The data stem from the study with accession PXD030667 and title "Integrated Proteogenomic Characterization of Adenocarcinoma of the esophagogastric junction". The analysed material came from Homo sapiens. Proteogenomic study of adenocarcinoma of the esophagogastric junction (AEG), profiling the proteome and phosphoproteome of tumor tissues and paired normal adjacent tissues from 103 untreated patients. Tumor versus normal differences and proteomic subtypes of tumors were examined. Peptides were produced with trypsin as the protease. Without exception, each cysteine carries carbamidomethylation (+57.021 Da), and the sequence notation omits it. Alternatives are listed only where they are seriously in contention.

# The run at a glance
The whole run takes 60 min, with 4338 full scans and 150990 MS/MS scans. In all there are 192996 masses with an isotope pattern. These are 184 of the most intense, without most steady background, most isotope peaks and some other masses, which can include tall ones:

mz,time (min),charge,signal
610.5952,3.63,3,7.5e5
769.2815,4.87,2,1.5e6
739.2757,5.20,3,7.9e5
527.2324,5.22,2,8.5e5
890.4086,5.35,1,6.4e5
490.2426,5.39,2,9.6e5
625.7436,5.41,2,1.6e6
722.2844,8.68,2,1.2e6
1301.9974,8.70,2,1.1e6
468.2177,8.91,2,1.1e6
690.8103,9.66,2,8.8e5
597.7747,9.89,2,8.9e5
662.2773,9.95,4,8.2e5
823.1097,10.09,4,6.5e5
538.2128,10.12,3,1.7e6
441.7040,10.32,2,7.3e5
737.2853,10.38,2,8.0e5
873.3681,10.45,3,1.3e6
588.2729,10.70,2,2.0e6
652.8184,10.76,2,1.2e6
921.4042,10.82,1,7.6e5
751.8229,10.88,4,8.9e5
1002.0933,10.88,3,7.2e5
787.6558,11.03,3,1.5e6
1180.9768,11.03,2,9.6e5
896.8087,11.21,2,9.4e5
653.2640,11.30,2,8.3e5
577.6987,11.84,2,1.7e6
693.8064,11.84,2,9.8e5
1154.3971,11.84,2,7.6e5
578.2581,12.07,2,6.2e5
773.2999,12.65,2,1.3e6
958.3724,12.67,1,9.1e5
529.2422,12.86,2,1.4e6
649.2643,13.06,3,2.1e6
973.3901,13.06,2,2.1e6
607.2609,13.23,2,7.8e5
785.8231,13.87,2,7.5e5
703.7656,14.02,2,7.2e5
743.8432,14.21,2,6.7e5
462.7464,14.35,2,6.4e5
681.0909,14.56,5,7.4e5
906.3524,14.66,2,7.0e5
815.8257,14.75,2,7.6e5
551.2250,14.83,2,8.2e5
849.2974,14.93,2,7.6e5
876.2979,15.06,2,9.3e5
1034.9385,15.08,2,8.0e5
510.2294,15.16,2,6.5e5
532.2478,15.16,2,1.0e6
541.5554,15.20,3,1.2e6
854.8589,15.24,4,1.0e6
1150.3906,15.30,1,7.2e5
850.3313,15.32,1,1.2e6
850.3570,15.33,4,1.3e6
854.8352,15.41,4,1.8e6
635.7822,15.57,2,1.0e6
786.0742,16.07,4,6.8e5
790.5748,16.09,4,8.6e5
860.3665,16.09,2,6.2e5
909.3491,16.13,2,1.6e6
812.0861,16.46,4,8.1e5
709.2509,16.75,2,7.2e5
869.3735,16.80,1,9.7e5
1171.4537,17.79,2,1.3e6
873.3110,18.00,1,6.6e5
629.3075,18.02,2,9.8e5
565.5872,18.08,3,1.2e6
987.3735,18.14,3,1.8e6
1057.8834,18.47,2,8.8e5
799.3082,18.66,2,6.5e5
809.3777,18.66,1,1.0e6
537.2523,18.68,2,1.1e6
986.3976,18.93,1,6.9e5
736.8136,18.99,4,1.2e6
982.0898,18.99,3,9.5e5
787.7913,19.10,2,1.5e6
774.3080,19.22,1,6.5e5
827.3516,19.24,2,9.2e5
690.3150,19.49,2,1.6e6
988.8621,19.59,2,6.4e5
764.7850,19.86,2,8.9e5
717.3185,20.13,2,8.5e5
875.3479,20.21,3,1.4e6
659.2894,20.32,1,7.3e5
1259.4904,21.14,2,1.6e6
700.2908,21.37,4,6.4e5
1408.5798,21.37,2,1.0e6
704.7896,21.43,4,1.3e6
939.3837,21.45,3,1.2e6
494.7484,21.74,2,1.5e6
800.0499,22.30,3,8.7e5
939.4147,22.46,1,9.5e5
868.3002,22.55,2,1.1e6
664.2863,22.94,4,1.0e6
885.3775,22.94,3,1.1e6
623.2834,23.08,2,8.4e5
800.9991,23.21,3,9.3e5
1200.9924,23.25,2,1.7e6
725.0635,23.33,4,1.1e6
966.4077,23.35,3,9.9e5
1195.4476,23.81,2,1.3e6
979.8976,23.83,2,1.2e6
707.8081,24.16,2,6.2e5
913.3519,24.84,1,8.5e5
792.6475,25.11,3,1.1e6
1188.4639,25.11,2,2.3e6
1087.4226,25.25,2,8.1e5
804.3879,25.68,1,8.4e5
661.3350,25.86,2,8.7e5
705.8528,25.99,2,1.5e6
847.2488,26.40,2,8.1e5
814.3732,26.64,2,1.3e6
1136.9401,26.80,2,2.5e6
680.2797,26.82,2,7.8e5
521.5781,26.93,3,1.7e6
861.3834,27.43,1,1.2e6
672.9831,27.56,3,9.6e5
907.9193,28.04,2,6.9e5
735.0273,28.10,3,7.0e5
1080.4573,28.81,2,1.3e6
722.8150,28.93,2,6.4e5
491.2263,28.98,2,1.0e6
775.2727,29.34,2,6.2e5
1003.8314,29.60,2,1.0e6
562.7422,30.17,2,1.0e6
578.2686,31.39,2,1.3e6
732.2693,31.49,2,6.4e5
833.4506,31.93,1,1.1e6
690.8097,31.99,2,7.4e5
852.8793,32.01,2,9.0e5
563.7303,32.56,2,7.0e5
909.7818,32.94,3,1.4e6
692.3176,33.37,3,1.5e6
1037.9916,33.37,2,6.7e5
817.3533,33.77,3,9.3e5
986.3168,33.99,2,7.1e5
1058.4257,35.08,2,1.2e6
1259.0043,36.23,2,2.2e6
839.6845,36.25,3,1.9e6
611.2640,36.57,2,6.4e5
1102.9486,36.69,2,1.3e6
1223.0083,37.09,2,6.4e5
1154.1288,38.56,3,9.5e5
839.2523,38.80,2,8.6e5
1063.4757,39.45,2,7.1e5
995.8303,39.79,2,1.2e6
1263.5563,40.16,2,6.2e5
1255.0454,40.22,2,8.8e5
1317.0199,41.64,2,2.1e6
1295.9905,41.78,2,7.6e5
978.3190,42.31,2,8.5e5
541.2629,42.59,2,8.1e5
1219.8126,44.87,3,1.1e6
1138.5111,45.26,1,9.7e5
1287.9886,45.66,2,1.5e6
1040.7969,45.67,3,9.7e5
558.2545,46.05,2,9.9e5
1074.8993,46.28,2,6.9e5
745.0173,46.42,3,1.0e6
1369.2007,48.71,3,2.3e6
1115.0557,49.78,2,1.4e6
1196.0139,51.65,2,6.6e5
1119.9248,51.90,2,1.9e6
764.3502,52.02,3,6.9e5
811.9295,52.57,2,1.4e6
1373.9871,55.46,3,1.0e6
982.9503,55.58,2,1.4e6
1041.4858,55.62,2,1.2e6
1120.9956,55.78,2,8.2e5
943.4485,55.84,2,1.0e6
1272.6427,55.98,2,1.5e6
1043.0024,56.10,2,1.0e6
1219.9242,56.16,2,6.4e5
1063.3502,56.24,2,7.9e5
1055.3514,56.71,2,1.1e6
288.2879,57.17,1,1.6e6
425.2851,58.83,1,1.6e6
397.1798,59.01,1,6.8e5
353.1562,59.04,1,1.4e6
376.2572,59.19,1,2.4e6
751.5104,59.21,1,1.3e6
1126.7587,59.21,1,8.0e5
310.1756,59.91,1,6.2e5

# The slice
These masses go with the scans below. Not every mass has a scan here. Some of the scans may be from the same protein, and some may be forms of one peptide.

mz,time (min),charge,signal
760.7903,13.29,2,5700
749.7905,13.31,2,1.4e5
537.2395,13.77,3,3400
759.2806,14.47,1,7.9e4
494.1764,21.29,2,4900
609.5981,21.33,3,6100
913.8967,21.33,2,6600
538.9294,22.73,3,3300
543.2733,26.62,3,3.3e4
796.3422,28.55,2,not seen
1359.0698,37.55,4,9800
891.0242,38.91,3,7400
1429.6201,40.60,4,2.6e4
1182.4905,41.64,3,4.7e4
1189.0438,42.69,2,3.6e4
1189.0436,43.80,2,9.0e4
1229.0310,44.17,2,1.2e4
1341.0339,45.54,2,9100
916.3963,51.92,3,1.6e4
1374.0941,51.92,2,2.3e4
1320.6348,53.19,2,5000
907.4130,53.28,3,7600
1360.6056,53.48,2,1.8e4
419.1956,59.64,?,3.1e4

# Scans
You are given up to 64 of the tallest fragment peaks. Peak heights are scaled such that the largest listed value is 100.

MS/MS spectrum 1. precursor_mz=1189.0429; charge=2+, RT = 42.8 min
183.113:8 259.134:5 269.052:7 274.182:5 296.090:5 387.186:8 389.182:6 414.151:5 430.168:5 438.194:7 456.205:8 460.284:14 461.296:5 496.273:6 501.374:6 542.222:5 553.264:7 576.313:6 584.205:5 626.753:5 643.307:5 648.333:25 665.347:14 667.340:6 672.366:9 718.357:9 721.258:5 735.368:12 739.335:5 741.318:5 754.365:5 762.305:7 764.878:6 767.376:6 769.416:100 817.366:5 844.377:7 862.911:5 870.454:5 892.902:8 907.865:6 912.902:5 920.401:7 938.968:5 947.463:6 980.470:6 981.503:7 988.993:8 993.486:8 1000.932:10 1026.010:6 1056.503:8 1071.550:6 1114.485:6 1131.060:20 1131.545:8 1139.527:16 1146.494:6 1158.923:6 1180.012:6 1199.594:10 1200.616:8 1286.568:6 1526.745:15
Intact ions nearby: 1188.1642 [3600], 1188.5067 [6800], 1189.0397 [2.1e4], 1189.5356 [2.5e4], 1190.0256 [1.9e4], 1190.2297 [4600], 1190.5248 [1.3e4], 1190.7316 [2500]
Ions assigned: 460.284 y4; 672.366 y6; 769.416 y7; 870.454 y8; 1199.594 y11; 1526.745 y14; 1131.545 y21(2+); 387.186 b4; 456.205 b5-H3PO4; 553.264 b6-H3PO4; 496.273 int(PISPT)
Proposed sequence: DVATS[Phospho]PISPTENNTTPPDALTR
Reliability: about even, 55%
Runners-up: DVATSPIS[Phospho]PTENNTTPPDALTR [less likely, 30%]

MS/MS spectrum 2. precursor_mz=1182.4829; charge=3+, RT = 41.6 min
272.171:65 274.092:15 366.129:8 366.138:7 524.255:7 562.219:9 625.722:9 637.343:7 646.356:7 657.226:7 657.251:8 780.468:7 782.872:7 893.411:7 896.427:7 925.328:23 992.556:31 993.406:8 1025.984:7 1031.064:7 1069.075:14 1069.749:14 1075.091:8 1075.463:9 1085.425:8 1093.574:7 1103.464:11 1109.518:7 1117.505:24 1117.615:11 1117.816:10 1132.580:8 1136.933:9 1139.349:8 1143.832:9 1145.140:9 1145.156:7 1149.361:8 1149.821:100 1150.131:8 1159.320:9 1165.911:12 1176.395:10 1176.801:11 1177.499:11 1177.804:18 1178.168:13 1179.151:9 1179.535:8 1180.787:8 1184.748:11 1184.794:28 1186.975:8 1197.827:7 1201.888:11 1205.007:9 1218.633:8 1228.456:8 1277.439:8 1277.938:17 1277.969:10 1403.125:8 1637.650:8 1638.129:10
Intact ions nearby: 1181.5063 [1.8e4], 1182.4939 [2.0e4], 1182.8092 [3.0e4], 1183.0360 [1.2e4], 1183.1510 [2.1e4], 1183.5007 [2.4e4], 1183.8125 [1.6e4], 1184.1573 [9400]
Ions assigned: -
Proposed sequence: unknown

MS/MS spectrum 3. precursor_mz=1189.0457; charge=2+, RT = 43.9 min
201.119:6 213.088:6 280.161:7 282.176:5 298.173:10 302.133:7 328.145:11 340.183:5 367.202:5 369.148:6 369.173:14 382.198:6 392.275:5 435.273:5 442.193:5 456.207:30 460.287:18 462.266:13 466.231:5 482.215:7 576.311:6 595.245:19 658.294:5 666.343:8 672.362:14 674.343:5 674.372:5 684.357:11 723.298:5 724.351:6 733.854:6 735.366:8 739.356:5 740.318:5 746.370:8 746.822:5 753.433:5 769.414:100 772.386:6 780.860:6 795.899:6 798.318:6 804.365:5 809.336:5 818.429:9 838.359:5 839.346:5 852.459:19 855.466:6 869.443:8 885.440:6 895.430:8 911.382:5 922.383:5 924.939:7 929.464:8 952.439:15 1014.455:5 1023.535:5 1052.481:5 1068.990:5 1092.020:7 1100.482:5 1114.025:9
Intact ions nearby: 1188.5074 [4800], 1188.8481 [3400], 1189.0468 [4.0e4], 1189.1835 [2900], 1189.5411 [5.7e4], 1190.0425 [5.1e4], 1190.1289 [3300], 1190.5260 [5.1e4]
Ions assigned: 460.287 y4; 672.362 y6; 769.414 y7; 952.439 y17(2+); 684.357 b7; 852.459 y8-H3PO4; 746.822 y13-NH3(2+); 838.359 y15-H2O(2+); 369.173 b4-H2O; 456.207 b5-H2O; 666.343 b7-H2O; 213.088 int(PD); 298.173 int(SPI); 442.193 int(PTEN)
Proposed sequence: DVATSPISPTENNTT[Phospho]PPDALTR
Reliability: more likely than not, 75%
Runners-up: DVATSPIS[Phospho]PTENNTTPPDALTR [less likely, 10%]

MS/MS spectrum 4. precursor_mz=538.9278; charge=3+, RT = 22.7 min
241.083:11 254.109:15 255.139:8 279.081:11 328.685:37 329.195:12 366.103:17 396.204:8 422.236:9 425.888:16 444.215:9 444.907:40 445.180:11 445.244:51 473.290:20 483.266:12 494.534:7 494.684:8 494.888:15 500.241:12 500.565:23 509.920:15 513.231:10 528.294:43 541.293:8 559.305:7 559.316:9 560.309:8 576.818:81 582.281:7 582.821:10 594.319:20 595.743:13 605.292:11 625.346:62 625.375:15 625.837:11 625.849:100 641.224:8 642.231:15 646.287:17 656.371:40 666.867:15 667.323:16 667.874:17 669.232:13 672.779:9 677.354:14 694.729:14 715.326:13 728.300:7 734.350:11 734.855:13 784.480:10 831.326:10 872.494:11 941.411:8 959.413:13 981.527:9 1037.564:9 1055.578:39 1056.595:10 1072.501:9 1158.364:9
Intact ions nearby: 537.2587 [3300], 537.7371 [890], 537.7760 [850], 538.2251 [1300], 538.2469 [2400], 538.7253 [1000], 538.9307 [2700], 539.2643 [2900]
Ions assigned: 559.316 y5; 656.371 y6; 328.685 y6(2+); 1055.578 y10; 528.294 y10(2+); 576.818 y11(2+); 625.346 y12(2+); 509.920 y14(3+); 366.103 b3; 831.326 b8; 959.413 b9; 255.139 y2-NH3; 1037.564 y10-H2O; 666.867 y13-H3PO4(2+); 941.411 b9-H2O; 594.319 int(PPPSSK)
Proposed sequence: SPT[Phospho]PPPSSKPSSIPR
Reliability: about even, 50%
Runners-up: S[Phospho]PTPPPSSKPSSIPR [about even, 50%]

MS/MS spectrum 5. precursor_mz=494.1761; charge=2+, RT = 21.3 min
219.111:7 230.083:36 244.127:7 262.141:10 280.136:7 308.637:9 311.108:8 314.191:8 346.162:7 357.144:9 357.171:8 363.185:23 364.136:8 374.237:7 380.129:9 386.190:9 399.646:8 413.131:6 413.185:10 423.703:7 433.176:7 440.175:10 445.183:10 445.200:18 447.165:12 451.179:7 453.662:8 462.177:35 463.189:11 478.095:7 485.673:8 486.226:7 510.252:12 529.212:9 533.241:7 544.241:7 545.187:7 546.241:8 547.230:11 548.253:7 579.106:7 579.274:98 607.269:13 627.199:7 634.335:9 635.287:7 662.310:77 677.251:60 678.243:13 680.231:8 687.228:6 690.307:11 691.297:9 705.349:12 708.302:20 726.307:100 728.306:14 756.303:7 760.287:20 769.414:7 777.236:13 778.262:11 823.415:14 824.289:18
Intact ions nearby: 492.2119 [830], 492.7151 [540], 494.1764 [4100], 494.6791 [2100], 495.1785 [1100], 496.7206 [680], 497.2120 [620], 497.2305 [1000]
Ions assigned: 262.141 y2; 363.185 y3; 510.252 y4; 677.251 y5; 824.289 y6; 311.108 b2; 478.095 b3; 244.127 y2-H2O; 346.162 y3-NH3; 579.274 y5-H3PO4; 726.307 y6-H3PO4; 760.287 y6-CH4SO; 380.129 b3-H3PO4; 445.200 precursor-H3PO4(2+); 462.177 precursor-CH4SO(2+); 485.673 precursor-NH3(2+)
Proposed sequence: YM[Oxidation]S[Phospho]FTDK
Reliability: almost certain, 99%

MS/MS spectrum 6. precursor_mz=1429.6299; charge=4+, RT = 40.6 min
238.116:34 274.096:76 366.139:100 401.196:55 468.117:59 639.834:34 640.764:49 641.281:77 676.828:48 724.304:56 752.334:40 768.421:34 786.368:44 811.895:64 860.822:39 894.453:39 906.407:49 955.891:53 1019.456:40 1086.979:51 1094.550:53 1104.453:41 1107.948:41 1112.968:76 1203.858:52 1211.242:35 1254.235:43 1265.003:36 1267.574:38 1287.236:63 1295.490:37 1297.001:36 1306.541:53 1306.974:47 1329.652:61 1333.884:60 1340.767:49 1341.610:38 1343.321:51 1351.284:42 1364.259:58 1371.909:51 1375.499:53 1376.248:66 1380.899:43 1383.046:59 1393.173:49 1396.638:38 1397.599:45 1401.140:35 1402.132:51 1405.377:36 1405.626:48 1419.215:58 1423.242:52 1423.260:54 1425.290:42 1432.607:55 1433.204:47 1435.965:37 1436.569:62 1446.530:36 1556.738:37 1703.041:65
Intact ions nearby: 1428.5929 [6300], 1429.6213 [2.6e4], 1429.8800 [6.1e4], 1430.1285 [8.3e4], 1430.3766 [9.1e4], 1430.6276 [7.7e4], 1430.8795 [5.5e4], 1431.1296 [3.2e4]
Ions assigned: -
Proposed sequence: unidentified

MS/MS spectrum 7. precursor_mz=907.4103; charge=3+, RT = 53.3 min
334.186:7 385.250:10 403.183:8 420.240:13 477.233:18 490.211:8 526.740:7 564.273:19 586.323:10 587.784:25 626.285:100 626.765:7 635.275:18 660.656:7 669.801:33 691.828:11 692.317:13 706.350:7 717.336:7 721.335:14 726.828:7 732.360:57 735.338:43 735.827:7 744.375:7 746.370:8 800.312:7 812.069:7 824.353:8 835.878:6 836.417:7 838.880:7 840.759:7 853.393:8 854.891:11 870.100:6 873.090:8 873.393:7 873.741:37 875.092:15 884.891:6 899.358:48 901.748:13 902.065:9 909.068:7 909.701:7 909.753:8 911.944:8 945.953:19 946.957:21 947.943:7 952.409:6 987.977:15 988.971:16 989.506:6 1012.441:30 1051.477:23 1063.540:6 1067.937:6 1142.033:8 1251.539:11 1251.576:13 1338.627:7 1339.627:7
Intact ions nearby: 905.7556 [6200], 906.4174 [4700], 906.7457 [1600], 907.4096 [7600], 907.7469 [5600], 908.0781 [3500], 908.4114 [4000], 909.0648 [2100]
Ions assigned: 477.233 y4; 564.273 y5; 732.360 y7; 899.358 y8; 1012.441 y9; 1251.576 y12; 626.285 y12(2+); 669.801 y13(2+); 824.353 b7; 952.409 b8; 1051.477 b9; 635.275 b11(2+); 691.828 b12(2+); 735.338 b13(2+); 854.891 b16(2+); 717.336 y14-H2O(2+); 1251.539 b11-H2O; 626.765 b11-NH3(2+); 726.828 b13-NH3(2+); 945.953 b18-H3PO4(2+); 901.748 precursor-NH3(3+)
Proposed sequence: KSS[Phospho]VDLNQVSMLSPAALS[Phospho]PASSSQR
Reliability: about even, 45%
Runners-up: KS[Phospho]SVDLNQVSMLSPAALS[Phospho]PASSSQR [about even, 45%]

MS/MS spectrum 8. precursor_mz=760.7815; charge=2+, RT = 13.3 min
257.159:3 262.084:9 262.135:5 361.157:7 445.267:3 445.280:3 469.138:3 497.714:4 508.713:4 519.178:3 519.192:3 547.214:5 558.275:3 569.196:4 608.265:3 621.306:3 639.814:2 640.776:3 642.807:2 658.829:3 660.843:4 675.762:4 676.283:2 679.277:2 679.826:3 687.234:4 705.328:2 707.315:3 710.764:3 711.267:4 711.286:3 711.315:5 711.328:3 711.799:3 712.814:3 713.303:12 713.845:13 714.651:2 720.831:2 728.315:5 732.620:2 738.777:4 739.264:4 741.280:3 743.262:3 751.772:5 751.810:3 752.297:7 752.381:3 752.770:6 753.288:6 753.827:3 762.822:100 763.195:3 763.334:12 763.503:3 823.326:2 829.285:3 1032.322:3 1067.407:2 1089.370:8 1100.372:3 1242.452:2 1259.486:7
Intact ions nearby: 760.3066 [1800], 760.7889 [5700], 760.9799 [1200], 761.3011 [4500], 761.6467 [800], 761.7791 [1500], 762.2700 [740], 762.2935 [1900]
Ions assigned: 262.135 y2; 687.234 y5; 1089.370 y9; 1259.486 y11; 262.084 b2; 361.157 b3; 547.214 b5; 519.192 y4-NH3; 1242.452 y11-NH3; 751.772 precursor-H2O(2+)
Proposed sequence: TCVADESAENCDK + a sodium ion in place of a proton (+21.982 Da) (site open)
Reliability: highly likely, 90%

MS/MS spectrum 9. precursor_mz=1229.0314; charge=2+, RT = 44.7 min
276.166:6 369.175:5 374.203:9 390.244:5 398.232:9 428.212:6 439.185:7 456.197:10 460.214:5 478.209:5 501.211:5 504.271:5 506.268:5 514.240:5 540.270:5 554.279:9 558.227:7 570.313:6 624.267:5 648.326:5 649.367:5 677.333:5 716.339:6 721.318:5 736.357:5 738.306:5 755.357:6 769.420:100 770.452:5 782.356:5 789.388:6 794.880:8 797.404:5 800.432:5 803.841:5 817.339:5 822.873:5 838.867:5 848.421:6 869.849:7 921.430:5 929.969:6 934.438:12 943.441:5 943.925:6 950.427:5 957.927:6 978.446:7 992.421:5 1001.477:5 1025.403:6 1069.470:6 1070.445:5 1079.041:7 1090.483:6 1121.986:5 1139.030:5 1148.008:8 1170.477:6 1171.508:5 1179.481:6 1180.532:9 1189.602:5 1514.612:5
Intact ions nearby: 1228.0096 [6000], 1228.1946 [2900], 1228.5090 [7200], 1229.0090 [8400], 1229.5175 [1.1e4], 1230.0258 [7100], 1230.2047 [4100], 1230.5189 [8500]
Ions assigned: 276.166 y2; 769.420 y7; 950.427 y8; 992.421 y17(2+); 1121.986 y20(2+); 1171.508 y21(2+); 943.441 y17-H3PO4(2+); 369.175 b4-H2O
Proposed sequence: DVATSPIS[Phospho]PTENNTT[Phospho]PPDALTR
Reliability: more likely than not, 65%
Runners-up: DVATSPISPT[Phospho]ENNTT[Phospho]PPDALTR [less likely, 10%]

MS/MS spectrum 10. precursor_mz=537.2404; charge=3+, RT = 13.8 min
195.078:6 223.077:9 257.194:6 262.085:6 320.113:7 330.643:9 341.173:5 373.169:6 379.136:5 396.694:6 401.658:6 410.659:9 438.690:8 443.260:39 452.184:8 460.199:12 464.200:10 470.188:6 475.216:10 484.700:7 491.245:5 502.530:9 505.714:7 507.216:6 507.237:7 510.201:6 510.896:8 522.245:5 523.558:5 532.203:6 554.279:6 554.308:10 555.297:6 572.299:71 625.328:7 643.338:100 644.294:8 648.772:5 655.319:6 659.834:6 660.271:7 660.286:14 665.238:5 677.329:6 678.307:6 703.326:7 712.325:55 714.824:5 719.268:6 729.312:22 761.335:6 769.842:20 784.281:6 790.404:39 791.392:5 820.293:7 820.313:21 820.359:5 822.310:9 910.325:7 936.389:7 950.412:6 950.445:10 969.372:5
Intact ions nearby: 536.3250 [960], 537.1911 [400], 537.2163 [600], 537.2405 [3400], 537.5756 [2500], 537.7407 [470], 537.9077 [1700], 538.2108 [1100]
Ions assigned: 443.260 y4; 572.299 y5; 643.338 y6; 790.404 y7; 950.445 y8; 712.325 y12(2+); 769.842 y13(2+); 660.286 b6; 330.643 b6(2+); 820.313 b7; 410.659 b7(2+); 257.194 y2-H2O; 625.328 y6-H2O; 703.326 y12-H2O(2+); 761.335 y13-NH3(2+); 401.658 b7-H2O(2+); 262.085 int(TC); 373.169 int(DKE)
Proposed sequence: ADDKETCFAEE[Dehydrated]GKK
Reliability: less likely, 25%
Runners-up: ADDKETCFAE[Dehydrated]EGKK [less likely, 5%]

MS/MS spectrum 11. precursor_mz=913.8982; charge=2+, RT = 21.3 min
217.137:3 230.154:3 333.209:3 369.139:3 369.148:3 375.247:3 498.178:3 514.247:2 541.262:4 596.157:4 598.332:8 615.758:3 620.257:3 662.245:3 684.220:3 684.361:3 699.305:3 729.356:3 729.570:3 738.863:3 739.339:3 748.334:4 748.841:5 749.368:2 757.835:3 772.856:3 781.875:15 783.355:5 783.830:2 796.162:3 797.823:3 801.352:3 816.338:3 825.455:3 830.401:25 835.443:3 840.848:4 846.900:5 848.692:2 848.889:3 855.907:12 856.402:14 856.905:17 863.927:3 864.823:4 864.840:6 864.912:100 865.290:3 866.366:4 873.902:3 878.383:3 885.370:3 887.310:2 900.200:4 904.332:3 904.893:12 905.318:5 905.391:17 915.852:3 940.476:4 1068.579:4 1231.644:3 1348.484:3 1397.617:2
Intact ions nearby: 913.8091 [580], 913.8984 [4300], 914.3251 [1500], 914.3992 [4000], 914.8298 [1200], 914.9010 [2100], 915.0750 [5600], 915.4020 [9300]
Ions assigned: 333.209 y3; 598.332 y5; 825.455 y7; 940.476 y8; 1068.579 y9; 1231.644 y10; 781.875 y13(2+); 830.401 y14(2+); 596.157 b5; 887.310 b7; 840.848 b14(2+); 729.356 y12-H2O(2+); 369.139 b4-H3PO4; 498.178 b5-H3PO4; 748.334 b13-H3PO4(2+); 864.912 precursor-H3PO4(2+); 904.893 precursor-H2O(2+); 905.391 precursor-NH3(2+); 748.841 b13-H3PO4(2+) 13C
Proposed sequence: S[Phospho]PSDEYKDNLHQVSK
Reliability: almost certain, 99%

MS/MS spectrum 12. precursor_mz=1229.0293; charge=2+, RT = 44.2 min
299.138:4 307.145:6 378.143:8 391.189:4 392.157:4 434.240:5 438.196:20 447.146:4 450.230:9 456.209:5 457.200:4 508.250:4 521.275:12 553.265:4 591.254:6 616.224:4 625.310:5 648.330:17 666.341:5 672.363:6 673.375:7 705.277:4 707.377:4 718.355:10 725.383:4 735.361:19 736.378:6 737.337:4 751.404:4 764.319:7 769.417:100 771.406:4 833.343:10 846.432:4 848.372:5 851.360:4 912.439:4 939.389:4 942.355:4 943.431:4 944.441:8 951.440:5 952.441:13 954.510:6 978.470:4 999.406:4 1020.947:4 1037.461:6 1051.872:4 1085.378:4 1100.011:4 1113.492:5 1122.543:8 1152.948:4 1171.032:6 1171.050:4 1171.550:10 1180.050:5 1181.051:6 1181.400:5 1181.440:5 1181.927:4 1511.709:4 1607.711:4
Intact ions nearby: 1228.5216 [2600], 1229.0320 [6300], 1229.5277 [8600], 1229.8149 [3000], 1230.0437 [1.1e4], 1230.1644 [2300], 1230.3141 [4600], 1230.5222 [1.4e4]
Ions assigned: 672.363 y6; 769.417 y7; 952.441 y17(2+); 764.319 b7; 851.360 b8; 751.404 y7-H2O; 943.431 y17-H2O(2+); 456.209 b5-H3PO4; 553.265 b6-H3PO4; 666.341 b7-H3PO4; 833.343 b8-H2O; 1180.050 precursor-H3PO4(2+); 378.143 int(S[Phospho]PI)
Proposed sequence: DVATS[Phospho]PISPTENNTT[Phospho]PPDALTR
Reliability: about even, 50%
Runners-up: DVATS[Phospho]PIS[Phospho]PTENNTTPPDALTR [less likely, 15%]; DVATS[Phospho]PISPTENNT[Phospho]TPPDALTR [less likely, 10%]; DVAT[Phospho]SPISPTENNTT[Phospho]PPDALTR [less likely, 10%]

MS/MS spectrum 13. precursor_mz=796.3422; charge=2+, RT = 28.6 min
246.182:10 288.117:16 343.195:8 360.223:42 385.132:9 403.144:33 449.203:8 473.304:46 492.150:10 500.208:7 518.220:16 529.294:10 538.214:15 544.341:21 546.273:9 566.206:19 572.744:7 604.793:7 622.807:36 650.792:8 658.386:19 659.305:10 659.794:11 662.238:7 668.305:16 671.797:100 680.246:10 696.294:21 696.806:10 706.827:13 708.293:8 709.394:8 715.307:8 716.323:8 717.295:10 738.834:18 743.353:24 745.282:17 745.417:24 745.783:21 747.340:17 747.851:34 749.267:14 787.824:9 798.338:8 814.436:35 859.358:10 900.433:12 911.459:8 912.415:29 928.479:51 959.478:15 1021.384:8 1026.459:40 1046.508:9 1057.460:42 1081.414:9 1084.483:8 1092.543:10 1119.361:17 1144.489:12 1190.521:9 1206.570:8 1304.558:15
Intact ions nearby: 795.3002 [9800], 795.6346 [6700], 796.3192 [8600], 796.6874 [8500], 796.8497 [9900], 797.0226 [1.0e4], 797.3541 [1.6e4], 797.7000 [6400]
Ions assigned: 246.182 y2; 360.223 y3; 473.304 y4; 544.341 y5; 658.386 y6; 745.417 y7; 912.415 y8; 1026.459 y9; 1304.558 y11; 717.295 y12(2+); 288.117 b3; 403.144 b4; 566.206 b5; 680.246 b6; 1119.361 b10; 343.195 y3-NH3; 814.436 y8-H3PO4; 928.479 y9-H3PO4; 546.273 y10-H3PO4(2+); 1206.570 y11-H3PO4; 668.305 y12-H3PO4(2+); 708.293 y12-H2O(2+); 385.132 b4-H2O; 662.238 b6-H2O; 749.267 b7-H3PO4; 1021.384 b10-H3PO4; 538.214 a5; 747.340 precursor-H3PO4(2+); 787.824 precursor-NH3(2+)
Proposed sequence: SAEDYNS[Phospho]SNALNVK
Reliability: highly likely, 85%
Runners-up: SAEDYNSS[Phospho]NALNVK [less likely, 10%]

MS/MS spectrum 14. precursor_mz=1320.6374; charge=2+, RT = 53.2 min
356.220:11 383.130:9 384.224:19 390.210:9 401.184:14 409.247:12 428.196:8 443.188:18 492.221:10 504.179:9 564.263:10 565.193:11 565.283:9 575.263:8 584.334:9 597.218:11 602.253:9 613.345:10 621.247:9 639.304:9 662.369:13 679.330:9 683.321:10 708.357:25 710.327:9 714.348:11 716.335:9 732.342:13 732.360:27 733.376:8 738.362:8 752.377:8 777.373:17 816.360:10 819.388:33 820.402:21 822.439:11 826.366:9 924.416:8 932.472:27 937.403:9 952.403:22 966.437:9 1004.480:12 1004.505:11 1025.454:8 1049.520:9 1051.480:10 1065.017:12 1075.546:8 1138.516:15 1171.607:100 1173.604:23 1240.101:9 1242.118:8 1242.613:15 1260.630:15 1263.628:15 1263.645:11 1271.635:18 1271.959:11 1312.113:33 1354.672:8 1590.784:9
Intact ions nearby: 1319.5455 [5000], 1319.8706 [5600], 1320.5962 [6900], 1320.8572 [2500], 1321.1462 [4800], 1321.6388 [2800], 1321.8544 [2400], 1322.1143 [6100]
Ions assigned: 390.210 y3; 564.263 y5; 732.360 y7; 819.388 y8; 932.472 y9; 1171.607 y12; 383.130 b3; 597.218 b5; 952.403 b8; 1051.480 b9; 1138.516 b10; 714.348 y7-H2O; 1354.672 y14-NH3; 384.224 b4-H3PO4; 683.321 b12-NH3(2+); 924.416 a8; 1271.635 precursor-H3PO4(2+); 1312.113 precursor-NH3(2+)
Proposed sequence: KSS[Phospho]VDLNQVSMLSPAALSPASSSQR
Reliability: about even, 50%
Runners-up: KS[Phospho]SVDLNQVSMLSPAALSPASSSQR [about even, 45%]

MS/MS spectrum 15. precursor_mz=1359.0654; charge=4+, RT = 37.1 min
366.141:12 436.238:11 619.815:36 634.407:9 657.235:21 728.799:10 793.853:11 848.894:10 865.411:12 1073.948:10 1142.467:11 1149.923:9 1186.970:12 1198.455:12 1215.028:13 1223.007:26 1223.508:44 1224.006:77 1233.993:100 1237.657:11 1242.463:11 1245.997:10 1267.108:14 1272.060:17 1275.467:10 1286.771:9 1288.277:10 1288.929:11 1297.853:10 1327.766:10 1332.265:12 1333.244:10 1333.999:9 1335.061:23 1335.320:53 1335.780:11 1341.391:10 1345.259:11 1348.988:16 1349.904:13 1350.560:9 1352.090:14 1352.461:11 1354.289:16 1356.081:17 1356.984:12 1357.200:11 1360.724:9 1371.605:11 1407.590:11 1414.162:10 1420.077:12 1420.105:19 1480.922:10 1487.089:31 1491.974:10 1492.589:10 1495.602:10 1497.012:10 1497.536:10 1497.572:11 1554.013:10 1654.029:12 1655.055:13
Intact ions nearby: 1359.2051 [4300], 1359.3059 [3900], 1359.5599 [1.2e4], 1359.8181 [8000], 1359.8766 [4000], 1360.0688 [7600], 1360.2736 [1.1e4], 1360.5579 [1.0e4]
Ions assigned: -
Proposed sequence: unidentified

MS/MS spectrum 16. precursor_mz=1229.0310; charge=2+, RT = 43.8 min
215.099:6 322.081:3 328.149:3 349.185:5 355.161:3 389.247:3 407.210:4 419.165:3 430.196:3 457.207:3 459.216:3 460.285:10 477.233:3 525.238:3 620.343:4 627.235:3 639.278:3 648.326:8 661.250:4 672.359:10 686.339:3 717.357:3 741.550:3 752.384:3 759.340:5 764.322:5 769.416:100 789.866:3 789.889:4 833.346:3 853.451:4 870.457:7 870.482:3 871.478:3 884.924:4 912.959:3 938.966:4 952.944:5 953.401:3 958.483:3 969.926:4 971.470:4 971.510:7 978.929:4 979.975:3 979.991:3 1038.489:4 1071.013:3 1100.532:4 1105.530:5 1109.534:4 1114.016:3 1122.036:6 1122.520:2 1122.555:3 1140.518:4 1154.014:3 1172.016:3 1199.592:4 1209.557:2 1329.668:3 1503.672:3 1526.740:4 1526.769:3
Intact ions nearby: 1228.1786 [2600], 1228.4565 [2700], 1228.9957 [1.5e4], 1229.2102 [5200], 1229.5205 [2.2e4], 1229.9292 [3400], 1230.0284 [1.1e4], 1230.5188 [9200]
Ions assigned: 389.247 y3; 460.285 y4; 672.359 y6; 769.416 y7; 870.457 y8; 971.510 y9; 1199.592 y11; 1526.740 y14; 215.099 b2; 764.322 b7; 752.384 y7-NH3; 853.451 y8-NH3; 1122.520 y21-H3PO4(2+); 833.346 b8-H3PO4; 328.149 int(PTE)
Proposed sequence: DVATS[Phospho]PIS[Phospho]PTENNTTPPDALTR
Reliability: more likely than not, 75%
Runners-up: DVAT[Phospho]SPIS[Phospho]PTENNTTPPDALTR [less likely, 20%]

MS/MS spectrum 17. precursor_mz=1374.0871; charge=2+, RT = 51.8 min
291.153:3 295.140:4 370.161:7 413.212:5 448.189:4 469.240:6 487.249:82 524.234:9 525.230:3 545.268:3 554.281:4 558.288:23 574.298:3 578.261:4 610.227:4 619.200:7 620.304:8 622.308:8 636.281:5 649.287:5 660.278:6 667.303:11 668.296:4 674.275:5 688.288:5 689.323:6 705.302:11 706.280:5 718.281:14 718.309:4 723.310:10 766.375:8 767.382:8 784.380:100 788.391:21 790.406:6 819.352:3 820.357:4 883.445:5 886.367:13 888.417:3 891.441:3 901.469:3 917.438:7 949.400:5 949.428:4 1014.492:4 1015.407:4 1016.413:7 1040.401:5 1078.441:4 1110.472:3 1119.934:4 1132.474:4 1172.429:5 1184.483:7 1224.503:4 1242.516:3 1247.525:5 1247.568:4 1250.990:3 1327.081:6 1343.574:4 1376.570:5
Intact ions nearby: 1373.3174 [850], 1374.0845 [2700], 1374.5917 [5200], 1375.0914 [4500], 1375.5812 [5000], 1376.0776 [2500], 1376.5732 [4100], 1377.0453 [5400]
Ions assigned: 487.249 y6; 558.288 y7; 784.380 y9; 883.445 y10; 636.281 b5; 723.310 b6; 820.357 b7; 949.400 b8; 1078.441 b9; 1343.574 b12; 469.240 y6-H2O; 766.375 y9-H2O; 705.302 b6-H2O; 706.280 b6-NH3; 524.234 int(PEEPA); 718.281 int(PES[Phospho]PQV)
Proposed sequence: FQSCLSPEEPAPES[Phospho]PQVPEAPGGSAV
Reliability: highly likely, 90%

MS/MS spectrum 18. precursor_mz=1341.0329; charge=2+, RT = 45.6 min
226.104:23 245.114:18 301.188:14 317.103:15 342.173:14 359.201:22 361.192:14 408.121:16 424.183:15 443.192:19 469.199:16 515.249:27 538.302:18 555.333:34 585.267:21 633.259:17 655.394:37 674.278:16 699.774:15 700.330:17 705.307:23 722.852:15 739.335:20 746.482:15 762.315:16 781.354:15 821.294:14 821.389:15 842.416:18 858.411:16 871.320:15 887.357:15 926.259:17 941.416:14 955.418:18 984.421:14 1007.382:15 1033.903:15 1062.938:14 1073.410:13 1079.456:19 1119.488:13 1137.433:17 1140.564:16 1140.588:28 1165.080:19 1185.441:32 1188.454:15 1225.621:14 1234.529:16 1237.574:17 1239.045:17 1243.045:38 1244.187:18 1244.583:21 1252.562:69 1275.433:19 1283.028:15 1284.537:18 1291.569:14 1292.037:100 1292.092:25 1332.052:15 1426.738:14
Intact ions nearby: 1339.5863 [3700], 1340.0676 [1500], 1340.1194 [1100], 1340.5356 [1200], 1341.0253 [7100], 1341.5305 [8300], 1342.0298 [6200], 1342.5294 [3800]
Ions assigned: -
Proposed sequence: unknown

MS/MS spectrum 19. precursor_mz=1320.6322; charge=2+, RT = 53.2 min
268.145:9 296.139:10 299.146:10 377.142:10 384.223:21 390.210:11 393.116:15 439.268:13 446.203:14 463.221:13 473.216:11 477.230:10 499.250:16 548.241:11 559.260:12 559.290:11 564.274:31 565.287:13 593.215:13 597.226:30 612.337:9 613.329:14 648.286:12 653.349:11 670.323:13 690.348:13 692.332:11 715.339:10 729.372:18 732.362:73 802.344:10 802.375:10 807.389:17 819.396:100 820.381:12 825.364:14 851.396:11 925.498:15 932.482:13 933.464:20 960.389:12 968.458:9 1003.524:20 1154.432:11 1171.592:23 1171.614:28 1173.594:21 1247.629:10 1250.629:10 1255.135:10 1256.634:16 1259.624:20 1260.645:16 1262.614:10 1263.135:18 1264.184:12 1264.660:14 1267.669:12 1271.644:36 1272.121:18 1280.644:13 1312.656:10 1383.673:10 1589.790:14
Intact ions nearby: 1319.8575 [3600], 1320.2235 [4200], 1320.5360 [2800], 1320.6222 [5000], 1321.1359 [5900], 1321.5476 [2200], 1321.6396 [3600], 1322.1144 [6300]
Ions assigned: 390.210 y3; 564.274 y5; 732.362 y7; 819.396 y8; 932.482 y9; 1003.524 y10; 1171.614 y12; 1589.790 y16; 597.226 b5; 715.339 y7-NH3; 802.375 y8-NH3; 384.223 b4-H3PO4; 499.250 b5-H3PO4; 612.337 b6-H3PO4; 1171.592 b11-H3PO4; 1271.644 precursor-H3PO4(2+)
Proposed sequence: KS[Phospho]SVDLNQVSMLSPAALSPASSSQR
Reliability: about even, 55%
Runners-up: KSS[Phospho]VDLNQVSMLSPAALSPASSSQR [about even, 45%]

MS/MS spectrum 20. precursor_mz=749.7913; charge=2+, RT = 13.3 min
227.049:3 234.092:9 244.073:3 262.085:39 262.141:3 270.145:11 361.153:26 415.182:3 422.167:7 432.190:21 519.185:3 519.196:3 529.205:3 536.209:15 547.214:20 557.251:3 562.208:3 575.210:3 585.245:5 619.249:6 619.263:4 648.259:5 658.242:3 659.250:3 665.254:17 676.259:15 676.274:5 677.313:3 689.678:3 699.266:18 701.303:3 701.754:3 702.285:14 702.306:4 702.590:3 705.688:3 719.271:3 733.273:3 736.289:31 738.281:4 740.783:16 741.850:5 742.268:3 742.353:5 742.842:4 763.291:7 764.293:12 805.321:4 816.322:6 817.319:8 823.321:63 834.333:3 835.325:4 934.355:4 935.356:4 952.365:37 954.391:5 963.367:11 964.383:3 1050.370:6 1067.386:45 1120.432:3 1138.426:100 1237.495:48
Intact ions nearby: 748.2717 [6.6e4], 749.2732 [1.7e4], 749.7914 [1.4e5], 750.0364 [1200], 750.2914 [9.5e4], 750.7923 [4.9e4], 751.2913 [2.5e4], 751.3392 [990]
Against scan 8, the neutral mass is about 21.98 Da lighter. Recurring here: that scan's b2, b3, b5 and y2. Moved by the same mass: scan 8's y5 to 665.254, y9 to 1067.386, y11 to 1237.495.
Ions assigned: 262.141 y2; 422.167 y3; 536.209 y4; 665.254 y5; 736.289 y6; 823.321 y7; 952.365 y8; 1067.386 y9; 1138.426 y10; 1237.495 y11; 619.249 y11(2+); 699.266 y12(2+); 262.085 b2; 361.153 b3; 432.190 b4; 547.214 b5; 676.259 b6; 763.291 b7; 834.333 b8; 963.367 b9; 519.185 y4-NH3; 719.271 y6-NH3; 934.355 y8-H2O; 1050.370 y9-NH3; 244.073 b2-H2O; 529.205 b5-H2O; 658.242 b6-H2O; 816.322 b8-H2O; 234.092 a2; 648.259 a6; 740.783 precursor-H2O(2+); 415.182 int(VADE); 935.356 y8-H2O 13C
Proposed sequence: TCVADESAENCDK
Reliability: almost certain, 99%

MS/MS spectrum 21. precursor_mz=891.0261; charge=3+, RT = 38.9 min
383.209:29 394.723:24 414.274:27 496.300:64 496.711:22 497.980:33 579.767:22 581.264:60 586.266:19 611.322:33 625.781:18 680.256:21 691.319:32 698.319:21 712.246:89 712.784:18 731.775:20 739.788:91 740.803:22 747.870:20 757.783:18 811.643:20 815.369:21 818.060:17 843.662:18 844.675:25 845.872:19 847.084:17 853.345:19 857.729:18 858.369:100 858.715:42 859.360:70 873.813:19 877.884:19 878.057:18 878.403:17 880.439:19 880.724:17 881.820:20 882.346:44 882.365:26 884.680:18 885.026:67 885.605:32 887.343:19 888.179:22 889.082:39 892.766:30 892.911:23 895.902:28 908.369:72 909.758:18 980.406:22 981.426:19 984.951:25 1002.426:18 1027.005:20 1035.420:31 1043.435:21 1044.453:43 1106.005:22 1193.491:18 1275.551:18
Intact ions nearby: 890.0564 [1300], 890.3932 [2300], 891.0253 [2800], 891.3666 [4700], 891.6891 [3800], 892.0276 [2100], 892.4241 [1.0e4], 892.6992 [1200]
Ions assigned: 383.209 y3; 496.300 y4; 611.322 y5; 1044.453 y8; 579.767 y9(2+); 739.788 y11(2+); 882.365 y14(2+); 980.406 y16(2+); 712.246 b5; 908.369 b7; 1193.491 b10; 858.369 precursor-H3PO4(3+); 885.026 precursor-H2O(3+)
Proposed sequence: LDCRS[Phospho]PVGLDCCNCCLDLAHR
Reliability: highly likely, 90%

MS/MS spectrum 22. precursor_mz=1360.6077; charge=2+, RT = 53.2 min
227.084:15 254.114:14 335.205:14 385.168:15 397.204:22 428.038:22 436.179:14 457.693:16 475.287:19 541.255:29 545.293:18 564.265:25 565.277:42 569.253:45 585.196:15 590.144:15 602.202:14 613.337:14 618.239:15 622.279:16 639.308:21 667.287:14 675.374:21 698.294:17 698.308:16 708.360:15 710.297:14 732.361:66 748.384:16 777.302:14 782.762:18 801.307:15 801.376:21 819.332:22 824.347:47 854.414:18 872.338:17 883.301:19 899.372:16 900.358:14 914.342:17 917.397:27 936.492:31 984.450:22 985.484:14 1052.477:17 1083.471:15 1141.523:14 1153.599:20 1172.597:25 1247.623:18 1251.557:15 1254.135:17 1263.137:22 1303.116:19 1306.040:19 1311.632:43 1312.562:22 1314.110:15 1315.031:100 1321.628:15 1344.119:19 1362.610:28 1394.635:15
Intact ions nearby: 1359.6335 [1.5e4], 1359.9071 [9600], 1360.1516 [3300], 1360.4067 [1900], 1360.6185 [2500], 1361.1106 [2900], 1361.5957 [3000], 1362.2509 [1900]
Ions assigned: 564.265 y5; 732.361 y7; 899.372 y8; 1083.471 y10; 1251.557 y12; 801.376 y8-H3PO4; 985.484 y10-H3PO4; 1153.599 y12-H3PO4; 854.414 b8-H2O; 1311.632 precursor-H3PO4(2+)
Proposed sequence: KSSVDLNQVSMLS[Phospho]PAALS[Phospho]PASSSQR
Reliability: less likely, 30%
Runners-up: KS[Phospho]SVDLNQVSMLSPAALS[Phospho]PASSSQR [less likely, 15%]; KSS[Phospho]VDLNQVSMLSPAALS[Phospho]PASSSQR [less likely, 15%]

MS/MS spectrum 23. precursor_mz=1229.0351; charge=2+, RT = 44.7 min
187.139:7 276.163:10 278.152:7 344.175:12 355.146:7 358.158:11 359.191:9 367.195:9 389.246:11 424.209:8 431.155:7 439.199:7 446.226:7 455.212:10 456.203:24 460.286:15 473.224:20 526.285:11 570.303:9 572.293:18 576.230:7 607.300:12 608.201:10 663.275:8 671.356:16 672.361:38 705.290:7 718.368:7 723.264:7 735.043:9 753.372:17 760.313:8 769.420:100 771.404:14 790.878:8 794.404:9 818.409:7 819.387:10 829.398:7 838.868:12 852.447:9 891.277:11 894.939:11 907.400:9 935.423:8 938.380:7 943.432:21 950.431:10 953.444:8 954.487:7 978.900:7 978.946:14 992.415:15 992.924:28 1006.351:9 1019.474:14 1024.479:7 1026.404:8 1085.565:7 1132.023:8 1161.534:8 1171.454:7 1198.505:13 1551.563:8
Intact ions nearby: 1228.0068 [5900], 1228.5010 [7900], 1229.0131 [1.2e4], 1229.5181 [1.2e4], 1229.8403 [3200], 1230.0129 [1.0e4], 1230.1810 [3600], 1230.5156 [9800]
Ions assigned: 276.163 y2; 389.246 y3; 460.286 y4; 672.361 y6; 769.420 y7; 950.431 y8; 992.415 y17(2+); 852.447 y8-H3PO4; 943.432 y17-H3PO4(2+); 456.203 b5-H2O; 753.372 b8-H3PO4; 359.191 int(VATS); 992.924 y17(2+) 13C
Proposed sequence: DVATSPIS[Phospho]PTENNTT[Phospho]PPDALTR
Reliability: more likely than not, 75%
Runners-up: DVATSPISPT[Phospho]ENNTT[Phospho]PPDALTR [less likely, 5%]

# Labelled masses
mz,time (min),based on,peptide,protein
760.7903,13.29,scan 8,TCVADESAENCDK + a sodium ion in place of a proton (+21.982 Da) (site open),ALB
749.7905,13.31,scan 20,TCVADESAENCDK,ALB
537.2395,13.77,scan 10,ADDKETCFAEE[Dehydrated]GKK (only a guess),"ALB, if the peptide is right"
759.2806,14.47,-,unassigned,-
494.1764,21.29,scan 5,YM[Oxidation]S[Phospho]FTDK,PAK1
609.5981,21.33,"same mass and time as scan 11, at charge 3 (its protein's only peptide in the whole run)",S[Phospho]PSDEYKDNLHQVSK,MRTO4 (rests on one peptide)
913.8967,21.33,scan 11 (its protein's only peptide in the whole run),S[Phospho]PSDEYKDNLHQVSK,MRTO4 (rests on one peptide)
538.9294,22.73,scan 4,SPT[Phospho]PPPSSKPSSIPR (site uncertain),SUPT20H
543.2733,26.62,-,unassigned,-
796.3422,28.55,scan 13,SAEDYNS[Phospho]SNALNVK (site uncertain),PAK1
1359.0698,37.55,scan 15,unassigned,-
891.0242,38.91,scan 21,LDCRS[Phospho]PVGLDCCNCCLDLAHR,TSC22D3
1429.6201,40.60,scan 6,unassigned,-
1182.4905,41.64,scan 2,unassigned,-
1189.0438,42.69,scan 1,DVATS[Phospho]PISPTENNTTPPDALTR (site uncertain),PAK1
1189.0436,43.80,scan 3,DVATSPISPTENNTT[Phospho]PPDALTR (site uncertain),PAK1
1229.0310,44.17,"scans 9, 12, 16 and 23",DVATSPIS[Phospho]PTENNTT[Phospho]PPDALTR (uncertain),"PAK1, if the peptide is right"
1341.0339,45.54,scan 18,unassigned,-
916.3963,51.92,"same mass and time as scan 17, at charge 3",FQSCLSPEEPAPES[Phospho]PQVPEAPGGSAV,TSC22D3 (or a close relative)
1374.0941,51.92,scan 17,FQSCLSPEEPAPES[Phospho]PQVPEAPGGSAV,TSC22D3 (or a close relative)
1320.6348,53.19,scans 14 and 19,KS[Phospho]SVDLNQVSMLSPAALSPASSSQR (site uncertain),SUPT20H
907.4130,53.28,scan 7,KSS[Phospho]VDLNQVSMLSPAALS[Phospho]PASSSQR (site uncertain),SUPT20H
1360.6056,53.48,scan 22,KSSVDLNQVSMLS[Phospho]PAALS[Phospho]PASSSQR (only a guess),"SUPT20H, if the peptide is right"
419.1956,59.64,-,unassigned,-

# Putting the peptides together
- Scans 1, 3, 5, 13 and 16: 3 peptides of Serine/threonine-protein kinase PAK 1 (PAK1, Q13153). These scans cover residues 142-162 and 216-237 of its 545 residues. Scans 9, 12 and 23 may belong here too.
- Scans 4, 7, 14 and 19: 2 peptides of Transcription factor SPT20 homolog (SUPT20H, Q8NEM7). These scans cover residues 492-531 of its 779 residues. Scan 22 may belong here too.
- Scans 17 and 21: 2 peptides of Isoform 2 of TSC22 domain family protein 3 (TSC22D3, Q99576-3). These scans cover residues 6-26 and 175-200 of its 200 residues. 1 of the peptides could also come from a close relative.